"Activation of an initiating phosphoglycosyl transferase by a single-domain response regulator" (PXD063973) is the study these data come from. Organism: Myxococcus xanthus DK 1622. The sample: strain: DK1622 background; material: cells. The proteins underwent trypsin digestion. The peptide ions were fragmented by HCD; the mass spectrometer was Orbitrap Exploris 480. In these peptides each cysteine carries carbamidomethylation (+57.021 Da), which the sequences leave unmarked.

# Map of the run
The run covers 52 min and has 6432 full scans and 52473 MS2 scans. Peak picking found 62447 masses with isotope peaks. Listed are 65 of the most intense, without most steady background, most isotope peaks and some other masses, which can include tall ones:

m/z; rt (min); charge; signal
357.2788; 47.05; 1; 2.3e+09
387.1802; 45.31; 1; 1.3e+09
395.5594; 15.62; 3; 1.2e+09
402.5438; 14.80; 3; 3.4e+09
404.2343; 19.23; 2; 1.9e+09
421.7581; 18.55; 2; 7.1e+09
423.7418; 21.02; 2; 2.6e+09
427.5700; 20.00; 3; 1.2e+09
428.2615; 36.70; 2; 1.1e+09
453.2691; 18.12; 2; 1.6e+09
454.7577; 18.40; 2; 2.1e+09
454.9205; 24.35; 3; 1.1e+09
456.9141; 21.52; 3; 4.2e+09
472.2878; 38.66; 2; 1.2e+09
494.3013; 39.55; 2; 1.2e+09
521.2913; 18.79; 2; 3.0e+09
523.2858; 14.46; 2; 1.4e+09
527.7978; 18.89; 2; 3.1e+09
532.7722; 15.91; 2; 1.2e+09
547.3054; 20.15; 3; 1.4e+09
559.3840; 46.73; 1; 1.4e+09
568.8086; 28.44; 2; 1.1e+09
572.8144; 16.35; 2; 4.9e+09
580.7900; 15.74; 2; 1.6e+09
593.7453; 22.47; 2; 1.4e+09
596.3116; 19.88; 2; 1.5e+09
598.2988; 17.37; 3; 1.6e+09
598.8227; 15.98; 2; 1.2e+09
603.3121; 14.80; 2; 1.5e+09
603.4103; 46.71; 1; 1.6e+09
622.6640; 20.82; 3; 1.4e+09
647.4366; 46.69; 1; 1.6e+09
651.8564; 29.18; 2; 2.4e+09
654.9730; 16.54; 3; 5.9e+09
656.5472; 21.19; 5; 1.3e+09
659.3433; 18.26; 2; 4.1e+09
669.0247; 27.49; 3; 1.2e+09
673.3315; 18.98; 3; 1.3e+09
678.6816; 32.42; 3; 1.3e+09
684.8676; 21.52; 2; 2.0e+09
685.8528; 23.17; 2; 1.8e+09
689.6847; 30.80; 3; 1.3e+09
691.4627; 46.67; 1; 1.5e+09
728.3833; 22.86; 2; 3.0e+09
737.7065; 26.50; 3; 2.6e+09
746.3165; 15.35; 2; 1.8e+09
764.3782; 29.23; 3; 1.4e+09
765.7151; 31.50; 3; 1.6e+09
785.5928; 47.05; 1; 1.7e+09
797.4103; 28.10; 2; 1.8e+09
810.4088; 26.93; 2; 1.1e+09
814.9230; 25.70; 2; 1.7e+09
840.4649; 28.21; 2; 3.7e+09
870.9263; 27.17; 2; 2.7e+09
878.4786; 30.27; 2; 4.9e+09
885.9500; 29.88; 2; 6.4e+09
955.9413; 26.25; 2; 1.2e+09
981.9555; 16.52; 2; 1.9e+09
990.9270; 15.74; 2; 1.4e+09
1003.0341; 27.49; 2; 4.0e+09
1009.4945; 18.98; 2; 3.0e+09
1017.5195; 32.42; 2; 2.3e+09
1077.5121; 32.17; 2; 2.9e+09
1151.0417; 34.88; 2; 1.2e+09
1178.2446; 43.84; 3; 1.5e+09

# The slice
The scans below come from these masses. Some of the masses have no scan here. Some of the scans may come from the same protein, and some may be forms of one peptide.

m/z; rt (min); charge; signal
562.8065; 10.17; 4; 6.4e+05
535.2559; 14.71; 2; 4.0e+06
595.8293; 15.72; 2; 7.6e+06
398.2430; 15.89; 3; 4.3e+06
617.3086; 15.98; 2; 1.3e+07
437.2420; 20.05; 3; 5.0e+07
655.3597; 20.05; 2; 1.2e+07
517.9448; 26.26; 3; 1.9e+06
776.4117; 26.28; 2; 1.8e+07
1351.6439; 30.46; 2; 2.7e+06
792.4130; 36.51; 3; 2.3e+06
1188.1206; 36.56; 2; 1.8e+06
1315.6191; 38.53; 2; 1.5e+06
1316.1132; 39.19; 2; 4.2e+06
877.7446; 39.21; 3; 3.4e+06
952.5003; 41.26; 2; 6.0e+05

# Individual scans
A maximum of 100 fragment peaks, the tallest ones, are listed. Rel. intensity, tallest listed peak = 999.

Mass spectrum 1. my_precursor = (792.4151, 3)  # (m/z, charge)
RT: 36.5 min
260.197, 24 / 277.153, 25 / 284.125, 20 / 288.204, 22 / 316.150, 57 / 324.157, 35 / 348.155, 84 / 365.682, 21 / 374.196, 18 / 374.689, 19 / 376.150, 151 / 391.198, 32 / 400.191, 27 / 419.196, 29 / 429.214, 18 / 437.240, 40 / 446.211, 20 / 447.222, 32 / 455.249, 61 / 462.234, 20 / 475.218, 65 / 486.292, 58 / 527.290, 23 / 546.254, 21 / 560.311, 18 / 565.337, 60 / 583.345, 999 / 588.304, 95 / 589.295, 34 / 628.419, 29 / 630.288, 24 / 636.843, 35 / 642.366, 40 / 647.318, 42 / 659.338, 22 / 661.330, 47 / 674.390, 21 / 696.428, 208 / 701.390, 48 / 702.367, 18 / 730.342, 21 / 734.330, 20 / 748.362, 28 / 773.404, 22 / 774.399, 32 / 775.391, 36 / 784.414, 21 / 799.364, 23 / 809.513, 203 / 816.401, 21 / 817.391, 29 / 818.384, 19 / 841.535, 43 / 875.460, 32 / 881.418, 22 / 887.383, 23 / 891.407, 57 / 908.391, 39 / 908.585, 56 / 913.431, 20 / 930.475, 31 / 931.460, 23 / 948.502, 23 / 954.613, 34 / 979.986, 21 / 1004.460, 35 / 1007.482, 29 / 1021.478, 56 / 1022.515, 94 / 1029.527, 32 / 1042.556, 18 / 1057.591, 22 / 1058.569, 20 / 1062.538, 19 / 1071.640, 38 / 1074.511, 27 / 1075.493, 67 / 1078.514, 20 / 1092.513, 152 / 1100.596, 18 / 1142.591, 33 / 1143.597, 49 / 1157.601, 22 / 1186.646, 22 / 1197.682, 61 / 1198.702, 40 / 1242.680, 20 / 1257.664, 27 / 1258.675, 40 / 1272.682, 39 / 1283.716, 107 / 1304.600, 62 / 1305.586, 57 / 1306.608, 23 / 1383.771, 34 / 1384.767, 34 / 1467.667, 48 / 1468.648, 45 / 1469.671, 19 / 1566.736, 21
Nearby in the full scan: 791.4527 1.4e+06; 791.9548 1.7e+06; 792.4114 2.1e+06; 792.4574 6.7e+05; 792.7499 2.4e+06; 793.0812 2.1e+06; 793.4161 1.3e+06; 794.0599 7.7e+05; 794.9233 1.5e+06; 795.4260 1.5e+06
Ions assigned:
y2	260.197
b2	277.153
int(APD)	284.125
int(PPE)	324.157
int(PDY)	376.150
b3	391.198
int(IPPE)	437.240
b4	462.234
int(PDYV)	475.218
y4	486.292
y5-H2O	565.337
y5	583.345
int(PDYVL)	588.304
b6-NH3	630.288
y11++	642.366
b6	647.318
y6	696.428
int(PDYVLI)	701.390
b7	748.362
y7	809.513
b8	908.391
y8	908.585
y17-H2O++	948.502
b9-NH3	1004.460
b9	1021.478
y9	1071.640
b10-H2O	1074.511
b10-NH3	1075.493
b10	1092.513
y11	1283.716
b12	1304.600
b13	1467.667
b14	1566.736
Proposed peptide: YLNAGQTCIAPDYVLIPPELK, 99%

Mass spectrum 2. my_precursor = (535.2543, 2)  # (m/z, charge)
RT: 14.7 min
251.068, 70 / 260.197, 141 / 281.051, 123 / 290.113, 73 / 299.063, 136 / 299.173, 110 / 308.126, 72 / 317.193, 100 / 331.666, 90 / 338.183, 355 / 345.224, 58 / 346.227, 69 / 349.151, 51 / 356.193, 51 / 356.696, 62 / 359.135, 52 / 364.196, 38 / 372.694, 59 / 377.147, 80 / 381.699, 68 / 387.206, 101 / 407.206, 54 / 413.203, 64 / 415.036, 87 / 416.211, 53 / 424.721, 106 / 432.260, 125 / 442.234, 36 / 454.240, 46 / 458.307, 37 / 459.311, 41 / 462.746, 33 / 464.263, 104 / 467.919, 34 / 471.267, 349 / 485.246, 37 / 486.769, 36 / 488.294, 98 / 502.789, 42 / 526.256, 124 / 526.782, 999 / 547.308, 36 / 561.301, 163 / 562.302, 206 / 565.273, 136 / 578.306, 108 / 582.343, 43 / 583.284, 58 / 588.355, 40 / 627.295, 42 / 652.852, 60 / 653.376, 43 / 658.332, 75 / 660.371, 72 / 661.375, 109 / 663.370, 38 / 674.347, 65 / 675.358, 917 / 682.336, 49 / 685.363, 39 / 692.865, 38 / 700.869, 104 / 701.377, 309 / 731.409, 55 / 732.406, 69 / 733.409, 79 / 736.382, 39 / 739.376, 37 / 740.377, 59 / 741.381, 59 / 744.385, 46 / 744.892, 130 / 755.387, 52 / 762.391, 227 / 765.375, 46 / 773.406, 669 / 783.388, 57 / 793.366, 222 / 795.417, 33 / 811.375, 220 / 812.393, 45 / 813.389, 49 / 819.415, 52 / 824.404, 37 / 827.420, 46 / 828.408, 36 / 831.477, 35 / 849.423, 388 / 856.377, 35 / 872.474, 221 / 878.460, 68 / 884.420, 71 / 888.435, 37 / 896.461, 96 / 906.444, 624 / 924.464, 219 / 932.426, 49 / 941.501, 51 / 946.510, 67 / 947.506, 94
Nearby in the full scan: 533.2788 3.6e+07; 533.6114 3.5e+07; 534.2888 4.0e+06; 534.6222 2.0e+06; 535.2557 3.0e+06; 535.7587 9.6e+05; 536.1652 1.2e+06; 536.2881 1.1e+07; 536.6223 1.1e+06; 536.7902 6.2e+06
Ions assigned:
b3-H2O	290.113
b3	308.126
y3	317.193
y6++	338.183
y7-H2O++	372.694
b4-H2O	377.147
y7++	381.699
y8-H2O++	416.211
y4	464.263
parent-H2O++	526.256
y5	578.306
y6-NH3	658.332
y6	675.358
y7-H2O	744.385
y7	762.391
y8	849.423
y9-H2O	888.435
y9	906.444
Proposed peptide: YGSSPNFAAR, 99%

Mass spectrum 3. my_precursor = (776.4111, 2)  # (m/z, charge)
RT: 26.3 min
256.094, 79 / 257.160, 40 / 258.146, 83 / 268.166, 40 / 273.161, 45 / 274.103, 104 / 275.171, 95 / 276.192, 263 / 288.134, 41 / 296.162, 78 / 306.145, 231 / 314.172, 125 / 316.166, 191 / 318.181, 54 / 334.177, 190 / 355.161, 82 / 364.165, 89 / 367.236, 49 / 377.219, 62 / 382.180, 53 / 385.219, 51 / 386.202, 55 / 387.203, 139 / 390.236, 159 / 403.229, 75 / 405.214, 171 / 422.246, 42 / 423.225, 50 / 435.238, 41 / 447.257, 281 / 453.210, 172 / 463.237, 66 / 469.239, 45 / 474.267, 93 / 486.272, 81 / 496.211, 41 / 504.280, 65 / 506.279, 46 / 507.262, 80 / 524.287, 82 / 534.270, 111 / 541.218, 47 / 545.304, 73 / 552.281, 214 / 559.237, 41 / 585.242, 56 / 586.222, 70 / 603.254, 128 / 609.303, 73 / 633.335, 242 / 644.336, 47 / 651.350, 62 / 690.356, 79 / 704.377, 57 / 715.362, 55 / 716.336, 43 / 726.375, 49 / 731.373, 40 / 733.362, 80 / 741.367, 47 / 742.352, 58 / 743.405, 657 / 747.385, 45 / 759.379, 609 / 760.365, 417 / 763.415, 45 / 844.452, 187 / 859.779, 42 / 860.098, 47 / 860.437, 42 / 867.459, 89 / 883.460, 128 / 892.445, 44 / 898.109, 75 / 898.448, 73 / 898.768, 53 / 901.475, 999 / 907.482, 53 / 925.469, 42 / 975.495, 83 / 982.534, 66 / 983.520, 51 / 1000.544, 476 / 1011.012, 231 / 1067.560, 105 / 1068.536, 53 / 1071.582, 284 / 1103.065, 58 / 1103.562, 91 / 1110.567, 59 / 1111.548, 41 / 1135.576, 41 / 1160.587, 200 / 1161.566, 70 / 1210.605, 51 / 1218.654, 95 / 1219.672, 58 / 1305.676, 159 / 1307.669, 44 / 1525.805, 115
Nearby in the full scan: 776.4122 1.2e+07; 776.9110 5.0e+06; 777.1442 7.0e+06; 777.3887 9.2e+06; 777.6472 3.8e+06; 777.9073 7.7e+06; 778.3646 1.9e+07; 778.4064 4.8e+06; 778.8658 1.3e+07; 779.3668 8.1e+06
Ions assigned:
y2-H2O	257.160
y2-NH3	258.146
y2	275.171
int(SFA-H2O)	288.134
int(SFA)	306.145
b3-H2O	316.166
int(FAV)	318.181
b3	334.177
y3-H2O	385.219
y3-NH3	386.202
y3	403.229
int(SFAV)	405.214
int(FSFA)	453.210
b4-H2O	463.237
int(PTAAQ)	469.239
y4	474.267
a5	524.287
b5-H2O	534.270
y5	545.304
b5	552.281
b6-H2O	633.335
y13-H2O++	644.336
b6	651.350
b7-H2O	690.356
y7-NH3	726.375
y7	743.405
y8	844.452
y9-H2O	883.460
y9	901.475
y10-H2O	982.534
y10-NH3	983.520
y10	1000.544
y11	1071.582
y12	1218.654
y13	1305.676
Proposed peptide: VFSFAVGTPTAAQQK, 99%
Likely interfering peptide: EALVDGTVDAIATDHAPHGVLDKQVEFEK (4+, m/z 776.89): b3 314.172, y3 423.225, y7 907.482, y13 1525.805

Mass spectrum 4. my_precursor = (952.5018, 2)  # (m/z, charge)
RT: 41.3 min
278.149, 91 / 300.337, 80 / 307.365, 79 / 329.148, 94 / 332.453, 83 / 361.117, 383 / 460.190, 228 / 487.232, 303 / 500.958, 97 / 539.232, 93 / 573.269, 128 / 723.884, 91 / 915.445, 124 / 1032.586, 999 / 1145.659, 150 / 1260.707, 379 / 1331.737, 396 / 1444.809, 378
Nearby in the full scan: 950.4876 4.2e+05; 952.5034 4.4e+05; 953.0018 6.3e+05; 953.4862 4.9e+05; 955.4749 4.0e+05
Ions assigned:
int(NDV)	329.148
b3	361.117
b4	460.190
b5	573.269
y10	1032.586
y11	1145.659
y12	1260.707
y13	1331.737
y14	1444.809
Proposed peptide: MNDVLADLPTFSAGLLAR, 90%

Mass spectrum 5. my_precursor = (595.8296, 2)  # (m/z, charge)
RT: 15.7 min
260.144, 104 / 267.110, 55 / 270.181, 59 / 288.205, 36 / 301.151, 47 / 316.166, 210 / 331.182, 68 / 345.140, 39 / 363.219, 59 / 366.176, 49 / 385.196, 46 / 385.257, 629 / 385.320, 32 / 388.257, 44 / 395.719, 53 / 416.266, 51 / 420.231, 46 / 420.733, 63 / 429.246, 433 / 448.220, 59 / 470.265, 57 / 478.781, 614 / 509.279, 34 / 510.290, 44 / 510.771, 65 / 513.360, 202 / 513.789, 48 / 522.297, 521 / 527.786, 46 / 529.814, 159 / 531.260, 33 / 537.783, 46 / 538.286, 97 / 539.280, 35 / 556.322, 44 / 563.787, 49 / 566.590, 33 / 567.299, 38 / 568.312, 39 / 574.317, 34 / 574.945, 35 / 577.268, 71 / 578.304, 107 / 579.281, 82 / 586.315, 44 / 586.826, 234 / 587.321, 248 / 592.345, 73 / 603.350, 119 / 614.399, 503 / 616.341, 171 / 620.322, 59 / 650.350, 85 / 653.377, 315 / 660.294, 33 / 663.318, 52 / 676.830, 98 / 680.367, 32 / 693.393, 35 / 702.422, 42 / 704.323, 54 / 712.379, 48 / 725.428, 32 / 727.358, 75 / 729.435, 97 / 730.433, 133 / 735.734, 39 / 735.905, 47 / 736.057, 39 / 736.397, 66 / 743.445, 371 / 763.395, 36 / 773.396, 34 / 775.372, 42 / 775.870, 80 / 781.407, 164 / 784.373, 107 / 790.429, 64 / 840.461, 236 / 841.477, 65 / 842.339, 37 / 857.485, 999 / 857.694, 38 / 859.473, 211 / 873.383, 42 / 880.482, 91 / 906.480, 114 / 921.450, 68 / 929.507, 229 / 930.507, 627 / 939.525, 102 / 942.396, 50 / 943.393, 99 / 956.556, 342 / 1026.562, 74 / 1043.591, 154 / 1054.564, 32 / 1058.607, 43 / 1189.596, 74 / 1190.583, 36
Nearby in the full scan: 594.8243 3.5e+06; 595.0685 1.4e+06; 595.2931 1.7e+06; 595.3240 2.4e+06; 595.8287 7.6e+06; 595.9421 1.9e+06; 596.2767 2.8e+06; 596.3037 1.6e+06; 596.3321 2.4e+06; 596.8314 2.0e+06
Ions assigned:
y2	288.205
b3-H2O	316.166
y3	416.266
y8-NH3++	420.733
y8++	429.246
y9-NH3++	470.265
y9++	478.781
parent-H2O++	586.826
parent-NH3++	587.321
y5	616.341
y8-NH3	840.461
y8	857.485
y9-NH3	939.525
y9	956.556
Proposed peptide: SFVALGAEQLR, 70% / FSVALGAEQLR, 15% / another sequence or form, 15%

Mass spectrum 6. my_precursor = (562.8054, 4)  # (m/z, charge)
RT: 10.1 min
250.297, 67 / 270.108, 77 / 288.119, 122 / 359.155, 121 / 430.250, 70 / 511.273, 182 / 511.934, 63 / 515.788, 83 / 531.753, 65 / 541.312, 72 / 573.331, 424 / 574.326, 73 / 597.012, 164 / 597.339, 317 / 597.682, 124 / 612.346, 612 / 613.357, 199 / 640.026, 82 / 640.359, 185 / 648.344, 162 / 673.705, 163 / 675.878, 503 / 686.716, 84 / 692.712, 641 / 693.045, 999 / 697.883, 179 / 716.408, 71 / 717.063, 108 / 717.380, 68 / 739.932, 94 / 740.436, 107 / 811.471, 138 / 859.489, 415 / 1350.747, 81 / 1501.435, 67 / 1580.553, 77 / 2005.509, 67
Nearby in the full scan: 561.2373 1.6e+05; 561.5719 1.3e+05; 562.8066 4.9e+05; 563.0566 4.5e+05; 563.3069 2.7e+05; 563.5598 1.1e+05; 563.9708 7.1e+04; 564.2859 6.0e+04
Ions assigned: nothing assigned
Proposed peptide: not identified

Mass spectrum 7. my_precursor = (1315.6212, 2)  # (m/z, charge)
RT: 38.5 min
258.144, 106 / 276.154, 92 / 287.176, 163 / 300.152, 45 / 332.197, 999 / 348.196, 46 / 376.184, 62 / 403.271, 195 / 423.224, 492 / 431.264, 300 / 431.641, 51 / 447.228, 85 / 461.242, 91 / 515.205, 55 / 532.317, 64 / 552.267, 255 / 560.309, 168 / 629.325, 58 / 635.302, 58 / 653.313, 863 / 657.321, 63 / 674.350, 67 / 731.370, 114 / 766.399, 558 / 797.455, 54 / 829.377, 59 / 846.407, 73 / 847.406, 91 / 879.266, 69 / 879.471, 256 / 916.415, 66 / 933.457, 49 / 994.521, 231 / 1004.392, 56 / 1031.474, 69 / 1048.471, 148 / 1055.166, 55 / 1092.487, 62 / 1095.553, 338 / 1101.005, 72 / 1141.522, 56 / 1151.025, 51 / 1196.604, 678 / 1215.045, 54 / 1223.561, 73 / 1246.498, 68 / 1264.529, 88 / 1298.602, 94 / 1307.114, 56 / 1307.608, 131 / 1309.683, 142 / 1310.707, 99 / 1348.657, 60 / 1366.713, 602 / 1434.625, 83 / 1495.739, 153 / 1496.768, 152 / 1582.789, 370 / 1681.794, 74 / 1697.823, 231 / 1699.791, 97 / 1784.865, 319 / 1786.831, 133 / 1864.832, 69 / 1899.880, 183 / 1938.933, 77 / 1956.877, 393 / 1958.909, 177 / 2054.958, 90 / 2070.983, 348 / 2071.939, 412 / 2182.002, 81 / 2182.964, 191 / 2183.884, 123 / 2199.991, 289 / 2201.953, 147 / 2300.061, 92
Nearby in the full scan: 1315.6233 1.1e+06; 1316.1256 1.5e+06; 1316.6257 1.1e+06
Ions assigned:
y2-H2O	258.144
y2	276.154
b3	332.197
int(FVE)	376.184
a4	403.271
y3	423.224
b4	431.264
a5	532.317
y4	552.267
b5	560.309
y5-H2O	635.302
y5	653.313
b6-NH3	657.321
b6	674.350
b7	731.370
y6	766.399
b8-NH3	829.377
b8	846.407
y7	879.471
b9-NH3	916.415
y8	994.521
b10	1048.471
y9	1095.553
y21-NH3++	1141.522
y10	1196.604
y22-NH3++	1215.045
y22++	1223.561
b12-H2O	1246.498
b12	1264.529
parent-NH3++	1307.114
parent-NH3++ M+1	1307.608
y11	1309.683
y12	1366.713
b14	1434.625
y13	1495.739
y14	1582.789
y15	1697.823
y16	1784.865
b18	1864.832
y17	1899.880
y18	1956.877
y20-H2O	2182.002
y20-NH3	2182.964
y20	2199.991
Proposed peptide: ALFVENGDSDSEGLTTDIITEFEK, 99%

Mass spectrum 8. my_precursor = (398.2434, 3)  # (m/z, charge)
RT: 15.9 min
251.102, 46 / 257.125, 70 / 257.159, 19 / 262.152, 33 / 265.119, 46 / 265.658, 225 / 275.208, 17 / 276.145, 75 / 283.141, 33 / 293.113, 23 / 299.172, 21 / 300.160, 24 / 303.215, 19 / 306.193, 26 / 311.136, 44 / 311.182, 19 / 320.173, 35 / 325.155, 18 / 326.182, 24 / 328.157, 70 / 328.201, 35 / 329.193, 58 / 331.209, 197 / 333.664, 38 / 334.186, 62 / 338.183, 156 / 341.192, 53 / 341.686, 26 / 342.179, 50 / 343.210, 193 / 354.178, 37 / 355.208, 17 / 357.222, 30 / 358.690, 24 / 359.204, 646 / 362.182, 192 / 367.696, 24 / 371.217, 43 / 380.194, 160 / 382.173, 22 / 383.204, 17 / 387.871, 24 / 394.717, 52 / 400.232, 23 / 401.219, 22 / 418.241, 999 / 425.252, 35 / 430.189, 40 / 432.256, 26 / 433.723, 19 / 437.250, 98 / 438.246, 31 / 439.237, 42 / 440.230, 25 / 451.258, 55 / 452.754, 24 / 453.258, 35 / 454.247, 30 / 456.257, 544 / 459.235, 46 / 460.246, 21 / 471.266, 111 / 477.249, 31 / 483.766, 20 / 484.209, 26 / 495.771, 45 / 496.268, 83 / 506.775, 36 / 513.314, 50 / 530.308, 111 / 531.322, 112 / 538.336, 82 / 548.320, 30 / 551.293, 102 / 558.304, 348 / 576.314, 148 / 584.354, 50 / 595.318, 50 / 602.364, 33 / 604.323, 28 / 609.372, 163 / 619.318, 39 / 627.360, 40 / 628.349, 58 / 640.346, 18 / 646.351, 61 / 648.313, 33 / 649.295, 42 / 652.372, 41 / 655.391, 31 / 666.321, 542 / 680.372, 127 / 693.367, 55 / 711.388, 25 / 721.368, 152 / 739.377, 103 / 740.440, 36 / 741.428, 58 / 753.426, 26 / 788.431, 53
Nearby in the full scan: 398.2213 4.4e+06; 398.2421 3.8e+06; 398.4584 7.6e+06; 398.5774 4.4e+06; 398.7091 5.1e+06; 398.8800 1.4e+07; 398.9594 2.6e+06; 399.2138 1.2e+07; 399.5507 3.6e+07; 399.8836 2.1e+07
Ions assigned:
b3	257.159
y3-NH3	326.182
b4	328.201
y3	343.210
b5	425.252
y4-H2O	453.258
y4-NH3	454.247
y4	471.266
b6	538.336
y5	584.354
b7	609.372
y6	655.391
Proposed peptide: KGAAPLAIQPAR, 90%

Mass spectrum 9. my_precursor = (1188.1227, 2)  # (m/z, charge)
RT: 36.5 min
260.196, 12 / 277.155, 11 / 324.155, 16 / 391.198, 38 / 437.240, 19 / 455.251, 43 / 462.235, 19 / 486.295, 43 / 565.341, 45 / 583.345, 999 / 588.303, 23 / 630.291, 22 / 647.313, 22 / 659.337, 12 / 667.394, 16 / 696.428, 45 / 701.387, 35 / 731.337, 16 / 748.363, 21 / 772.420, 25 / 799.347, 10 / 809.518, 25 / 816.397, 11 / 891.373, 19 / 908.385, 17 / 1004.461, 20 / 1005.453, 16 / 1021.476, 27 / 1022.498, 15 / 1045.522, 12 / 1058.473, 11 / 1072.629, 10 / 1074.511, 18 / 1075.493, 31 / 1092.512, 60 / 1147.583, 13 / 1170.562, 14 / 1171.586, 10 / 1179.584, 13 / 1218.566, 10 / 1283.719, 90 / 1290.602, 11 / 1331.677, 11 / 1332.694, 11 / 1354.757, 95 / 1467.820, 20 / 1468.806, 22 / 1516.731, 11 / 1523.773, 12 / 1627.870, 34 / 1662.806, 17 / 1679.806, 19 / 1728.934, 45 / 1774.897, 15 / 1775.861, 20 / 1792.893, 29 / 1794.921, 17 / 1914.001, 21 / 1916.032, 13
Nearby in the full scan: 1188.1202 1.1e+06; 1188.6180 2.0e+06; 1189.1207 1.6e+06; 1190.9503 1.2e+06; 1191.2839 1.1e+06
Same neutral mass as scan 1, in a different charge state and at about the same time. The peaks in common include that scan's b9, b10, y2, y4, y5, y6, y7 and y11.
Ions assigned:
y2	260.196
b2	277.155
int(PPE)	324.155
b3	391.198
int(IPPE)	437.240
b4	462.235
y4	486.295
y5-H2O	565.341
y5	583.345
int(PDYVL)	588.303
b6-NH3	630.291
b6	647.313
y6	696.428
int(PDYVLI)	701.387
b7-NH3	731.337
b7	748.363
y7	809.518
b8-NH3	891.373
b8	908.385
b9-NH3	1004.461
b9	1021.476
b10-H2O	1074.511
b10-NH3	1075.493
b10	1092.512
y11	1283.719
y12	1354.757
y14	1627.870
b15	1679.806
y15	1728.934
b16-H2O	1774.897
b16-NH3	1775.861
b16	1792.893
y17	1914.001
Proposed peptide: YLNAGQTCIAPDYVLIPPELK, 99%

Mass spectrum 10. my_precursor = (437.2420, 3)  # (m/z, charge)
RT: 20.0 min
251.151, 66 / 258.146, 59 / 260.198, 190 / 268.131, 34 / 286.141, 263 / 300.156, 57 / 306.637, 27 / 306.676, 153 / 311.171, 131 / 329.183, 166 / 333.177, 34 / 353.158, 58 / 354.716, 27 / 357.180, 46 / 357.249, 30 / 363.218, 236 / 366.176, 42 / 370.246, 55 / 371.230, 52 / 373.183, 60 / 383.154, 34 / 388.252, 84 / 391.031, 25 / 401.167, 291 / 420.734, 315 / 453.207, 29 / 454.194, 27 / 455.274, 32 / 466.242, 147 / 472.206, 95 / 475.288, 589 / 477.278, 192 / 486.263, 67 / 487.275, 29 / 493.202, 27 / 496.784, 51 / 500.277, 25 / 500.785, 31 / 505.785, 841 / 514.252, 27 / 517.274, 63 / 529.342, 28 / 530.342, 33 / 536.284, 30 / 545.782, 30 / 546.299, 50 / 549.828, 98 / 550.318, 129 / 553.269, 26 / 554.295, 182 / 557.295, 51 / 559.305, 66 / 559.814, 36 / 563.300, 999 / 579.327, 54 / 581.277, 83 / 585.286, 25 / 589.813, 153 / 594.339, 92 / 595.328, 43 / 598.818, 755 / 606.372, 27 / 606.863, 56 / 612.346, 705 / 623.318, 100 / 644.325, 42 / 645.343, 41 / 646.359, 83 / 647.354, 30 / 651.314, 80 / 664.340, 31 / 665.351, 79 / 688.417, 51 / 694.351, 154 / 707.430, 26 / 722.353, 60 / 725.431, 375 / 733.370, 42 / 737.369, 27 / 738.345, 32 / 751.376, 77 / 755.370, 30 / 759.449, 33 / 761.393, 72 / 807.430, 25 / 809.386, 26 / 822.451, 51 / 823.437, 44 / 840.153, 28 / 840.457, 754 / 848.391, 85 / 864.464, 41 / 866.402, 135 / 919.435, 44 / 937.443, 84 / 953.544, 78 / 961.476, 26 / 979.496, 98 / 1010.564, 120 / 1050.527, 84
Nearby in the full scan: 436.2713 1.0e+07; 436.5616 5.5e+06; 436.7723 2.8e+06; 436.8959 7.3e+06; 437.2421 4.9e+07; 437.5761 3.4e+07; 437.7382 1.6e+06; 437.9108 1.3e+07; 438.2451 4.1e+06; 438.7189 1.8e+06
Ions assigned:
int(LH)	251.151
y2	260.198
int(DGL)	286.141
b3	300.156
y5++	306.676
a4	329.183
int(HSQ)	353.158
b4	357.180
y6++	363.218
int(DLH)	366.176
y3-H2O	370.246
y3-NH3	371.230
y3	388.252
int(DGLD)	401.167
y7++	420.734
int(DLHS)	453.207
int(LHSQ)	466.242
y4	475.288
y8++	477.278
y9-H2O++	496.784
y9++	505.785
y10-H2O++	554.295
a6	557.295
y10++	563.300
b6	585.286
y11-H2O++	589.813
y5-H2O	594.339
y5-NH3	595.328
y11++	598.818
y5	612.346
y6-H2O	707.430
y6	725.431
y7-H2O	822.451
y7-NH3	823.437
y7	840.457
y8	953.544
y9	1010.564
b10	1050.527
Proposed peptide: LADGLDLHSQIK, 99%

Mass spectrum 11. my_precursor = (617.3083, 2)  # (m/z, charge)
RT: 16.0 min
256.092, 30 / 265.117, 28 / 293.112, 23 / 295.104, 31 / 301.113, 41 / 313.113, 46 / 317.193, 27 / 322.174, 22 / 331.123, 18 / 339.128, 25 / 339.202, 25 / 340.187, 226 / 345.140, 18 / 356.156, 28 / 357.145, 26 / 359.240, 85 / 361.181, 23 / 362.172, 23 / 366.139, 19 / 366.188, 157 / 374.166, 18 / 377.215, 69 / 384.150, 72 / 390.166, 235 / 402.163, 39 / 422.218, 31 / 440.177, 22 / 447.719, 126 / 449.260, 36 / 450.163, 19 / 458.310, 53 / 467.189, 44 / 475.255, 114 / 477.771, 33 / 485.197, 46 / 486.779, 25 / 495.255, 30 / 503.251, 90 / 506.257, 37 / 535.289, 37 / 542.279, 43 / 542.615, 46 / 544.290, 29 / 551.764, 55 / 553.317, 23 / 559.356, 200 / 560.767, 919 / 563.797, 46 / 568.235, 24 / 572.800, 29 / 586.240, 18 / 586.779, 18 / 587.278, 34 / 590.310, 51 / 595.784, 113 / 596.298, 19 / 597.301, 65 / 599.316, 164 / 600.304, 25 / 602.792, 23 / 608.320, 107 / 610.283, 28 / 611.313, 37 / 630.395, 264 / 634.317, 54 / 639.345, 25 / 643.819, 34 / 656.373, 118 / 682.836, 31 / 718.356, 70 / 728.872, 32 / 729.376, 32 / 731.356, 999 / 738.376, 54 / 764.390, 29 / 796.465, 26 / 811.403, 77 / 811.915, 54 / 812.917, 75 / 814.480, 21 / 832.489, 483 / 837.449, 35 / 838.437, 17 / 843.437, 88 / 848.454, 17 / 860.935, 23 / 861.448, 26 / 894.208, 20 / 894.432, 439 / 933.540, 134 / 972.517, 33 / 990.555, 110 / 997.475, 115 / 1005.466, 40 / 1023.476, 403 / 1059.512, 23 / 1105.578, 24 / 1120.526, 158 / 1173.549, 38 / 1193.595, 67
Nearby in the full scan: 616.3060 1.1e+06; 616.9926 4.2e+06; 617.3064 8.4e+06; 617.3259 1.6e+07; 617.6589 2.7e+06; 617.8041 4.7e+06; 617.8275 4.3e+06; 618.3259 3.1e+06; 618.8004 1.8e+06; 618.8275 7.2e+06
Ions assigned:
int(EY-CO)	265.117
int(EY)	293.112
b3-H2O	322.174
b3	340.187
y6++	366.188
y3	377.215
int(PEY)	390.166
y7++	447.719
a4	475.255
b4	503.251
y4	506.257
y9-H2O++	551.764
y9++	560.767
b5	600.304
y5	634.317
y7	894.432
y8-H2O	1005.466
y8	1023.476
y9	1120.526
Proposed peptide: LPEYPQETTR, 99%
Likely interfering peptide: AGDGTTTATVLAR (2+, m/z 617.33): b4 301.113, y3 359.240, b5 402.163, y4 458.310, y5 559.356, y6 630.395, y8 832.489, y9 933.540, y10 990.555, y11 1105.578

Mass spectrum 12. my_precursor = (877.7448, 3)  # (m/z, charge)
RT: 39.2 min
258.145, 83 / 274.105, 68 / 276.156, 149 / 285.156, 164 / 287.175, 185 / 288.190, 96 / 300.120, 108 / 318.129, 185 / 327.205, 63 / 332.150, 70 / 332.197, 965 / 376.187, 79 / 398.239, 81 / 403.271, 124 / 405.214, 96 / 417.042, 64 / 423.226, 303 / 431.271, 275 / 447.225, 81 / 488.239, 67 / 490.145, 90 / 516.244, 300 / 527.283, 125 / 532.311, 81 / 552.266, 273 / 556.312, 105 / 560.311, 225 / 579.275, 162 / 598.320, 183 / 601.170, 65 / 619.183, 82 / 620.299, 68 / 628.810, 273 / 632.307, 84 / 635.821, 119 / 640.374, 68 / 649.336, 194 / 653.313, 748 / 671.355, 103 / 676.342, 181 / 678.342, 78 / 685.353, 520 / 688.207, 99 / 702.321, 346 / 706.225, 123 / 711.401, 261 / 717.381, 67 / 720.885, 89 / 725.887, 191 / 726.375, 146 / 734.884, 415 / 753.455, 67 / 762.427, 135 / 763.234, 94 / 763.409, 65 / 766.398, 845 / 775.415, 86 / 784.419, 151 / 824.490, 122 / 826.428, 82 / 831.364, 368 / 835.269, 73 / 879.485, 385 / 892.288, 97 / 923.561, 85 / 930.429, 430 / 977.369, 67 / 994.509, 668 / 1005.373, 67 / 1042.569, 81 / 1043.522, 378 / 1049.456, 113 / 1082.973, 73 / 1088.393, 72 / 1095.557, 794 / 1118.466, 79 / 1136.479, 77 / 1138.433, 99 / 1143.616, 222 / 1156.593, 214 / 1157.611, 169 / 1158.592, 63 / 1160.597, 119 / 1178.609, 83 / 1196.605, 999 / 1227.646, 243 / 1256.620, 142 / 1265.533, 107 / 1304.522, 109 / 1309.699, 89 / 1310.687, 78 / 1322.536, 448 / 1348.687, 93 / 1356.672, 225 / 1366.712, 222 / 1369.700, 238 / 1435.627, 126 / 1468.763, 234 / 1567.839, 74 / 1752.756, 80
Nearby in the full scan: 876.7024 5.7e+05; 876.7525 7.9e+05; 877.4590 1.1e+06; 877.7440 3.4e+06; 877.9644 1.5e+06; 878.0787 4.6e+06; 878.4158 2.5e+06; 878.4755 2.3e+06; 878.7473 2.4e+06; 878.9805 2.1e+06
Against scan 7, the neutral mass is about 0.98 Da heavier. Recurring here: scan 7's y5, y6, y7, y8, y9, y10, y11 and y12. Moved by the same mass: scan 7's b10 to 1049.456, b12 to 1265.533, b14 to 1435.627.
Ions assigned:
y2-H2O	258.145
int(SEG)	274.105
y2	276.156
int(TTD-H2O)	300.120
int(TTD)	318.129
b3	332.197
int(FVE)	376.187
a4	403.271
y3-H2O	405.214
y3	423.226
b4	431.271
a5	532.311
y4	552.266
b5	560.311
y5	653.313
y6	766.398
y7	879.485
y8	994.509
b10	1049.456
y9	1095.557
b11-H2O	1118.466
b11	1136.479
y10-H2O	1178.609
y10	1196.605
b12	1265.533
b13-H2O	1304.522
y11	1309.699
b13	1322.536
y12-H2O	1348.687
y12	1366.712
b14	1435.627
b17	1752.756
Proposed peptide: ALFVEN[Deamidated]GDSDSEGLTTDIITEFEK, 90%

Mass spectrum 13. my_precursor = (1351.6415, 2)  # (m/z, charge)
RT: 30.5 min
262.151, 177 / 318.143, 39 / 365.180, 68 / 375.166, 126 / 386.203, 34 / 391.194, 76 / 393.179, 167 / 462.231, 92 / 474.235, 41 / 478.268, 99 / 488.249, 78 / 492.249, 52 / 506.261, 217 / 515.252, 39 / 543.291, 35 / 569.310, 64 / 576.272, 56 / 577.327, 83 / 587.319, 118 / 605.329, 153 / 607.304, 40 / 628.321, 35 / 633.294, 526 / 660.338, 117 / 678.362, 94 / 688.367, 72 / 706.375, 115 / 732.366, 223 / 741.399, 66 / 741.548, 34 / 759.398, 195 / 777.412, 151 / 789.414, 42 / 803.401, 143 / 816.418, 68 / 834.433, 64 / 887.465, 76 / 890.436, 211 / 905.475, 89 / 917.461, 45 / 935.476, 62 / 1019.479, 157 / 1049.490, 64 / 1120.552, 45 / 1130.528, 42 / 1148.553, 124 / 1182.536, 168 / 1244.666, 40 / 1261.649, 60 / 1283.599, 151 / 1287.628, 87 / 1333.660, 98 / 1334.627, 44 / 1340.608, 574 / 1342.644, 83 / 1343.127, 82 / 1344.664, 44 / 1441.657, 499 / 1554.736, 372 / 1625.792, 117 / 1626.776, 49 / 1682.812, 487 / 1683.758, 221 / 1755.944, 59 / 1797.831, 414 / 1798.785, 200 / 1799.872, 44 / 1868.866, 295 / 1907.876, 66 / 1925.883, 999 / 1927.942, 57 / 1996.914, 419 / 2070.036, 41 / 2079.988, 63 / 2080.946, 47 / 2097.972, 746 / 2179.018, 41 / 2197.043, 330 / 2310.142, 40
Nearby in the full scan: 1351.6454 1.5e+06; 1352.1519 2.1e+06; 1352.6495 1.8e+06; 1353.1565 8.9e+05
Ions assigned: nothing assigned
Proposed peptide: not identified

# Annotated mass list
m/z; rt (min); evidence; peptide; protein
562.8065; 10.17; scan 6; not assigned; -
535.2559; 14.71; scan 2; YGSSPNFAAR; Fatty acid desaturase family protein (Q1DFH6)
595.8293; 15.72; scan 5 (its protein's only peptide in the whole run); SFVALGAEQLR (uncertain); DUF6484 domain-containing protein (A0AAE6G6Q6), if the peptide is right (rests on one peptide)
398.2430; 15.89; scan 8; KGAAPLAIQPAR; Aldehyde dehydrogenase (Q1CWX3)
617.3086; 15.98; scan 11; LPEYPQETTR; Dps family protein (Q1DC09)
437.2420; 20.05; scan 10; LADGLDLHSQIK; Dps family protein (Q1DC09)
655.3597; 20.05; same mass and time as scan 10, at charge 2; LADGLDLHSQIK; Dps family protein (Q1DC09)
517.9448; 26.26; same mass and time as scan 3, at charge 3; VFSFAVGTPTAAQQK; Lipoprotein (Q1DA26)
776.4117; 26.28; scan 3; VFSFAVGTPTAAQQK; Lipoprotein (Q1DA26)
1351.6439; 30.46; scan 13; not assigned; -
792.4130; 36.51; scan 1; YLNAGQTCIAPDYVLIPPELK; Aldehyde dehydrogenase (Q1CWX3)
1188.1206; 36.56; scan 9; YLNAGQTCIAPDYVLIPPELK; Aldehyde dehydrogenase (Q1CWX3)
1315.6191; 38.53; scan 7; ALFVENGDSDSEGLTTDIITEFEK; Dps family protein (Q1DC09)
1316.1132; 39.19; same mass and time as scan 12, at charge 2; ALFVEN[Deamidated]GDSDSEGLTTDIITEFEK; Dps family protein (Q1DC09)
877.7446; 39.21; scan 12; ALFVEN[Deamidated]GDSDSEGLTTDIITEFEK; Dps family protein (Q1DC09)
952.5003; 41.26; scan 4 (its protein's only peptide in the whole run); MNDVLADLPTFSAGLLAR; TIGR02265 family protein (Q1D3M8) (rests on one peptide)

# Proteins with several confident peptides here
- Scans 1, 8 and 9: 2 peptides of Aldehyde dehydrogenase (MXAN_6986, Q1CWX3). These scans cover residues 99-110 and 250-270 of its 468 residues.
- Scans 7, 10, 11 and 12: 3 peptides of Dps family protein (MXAN_1562, Q1DC09). These scans cover residues 24-35, 91-100 and 124-147 of its 158 residues.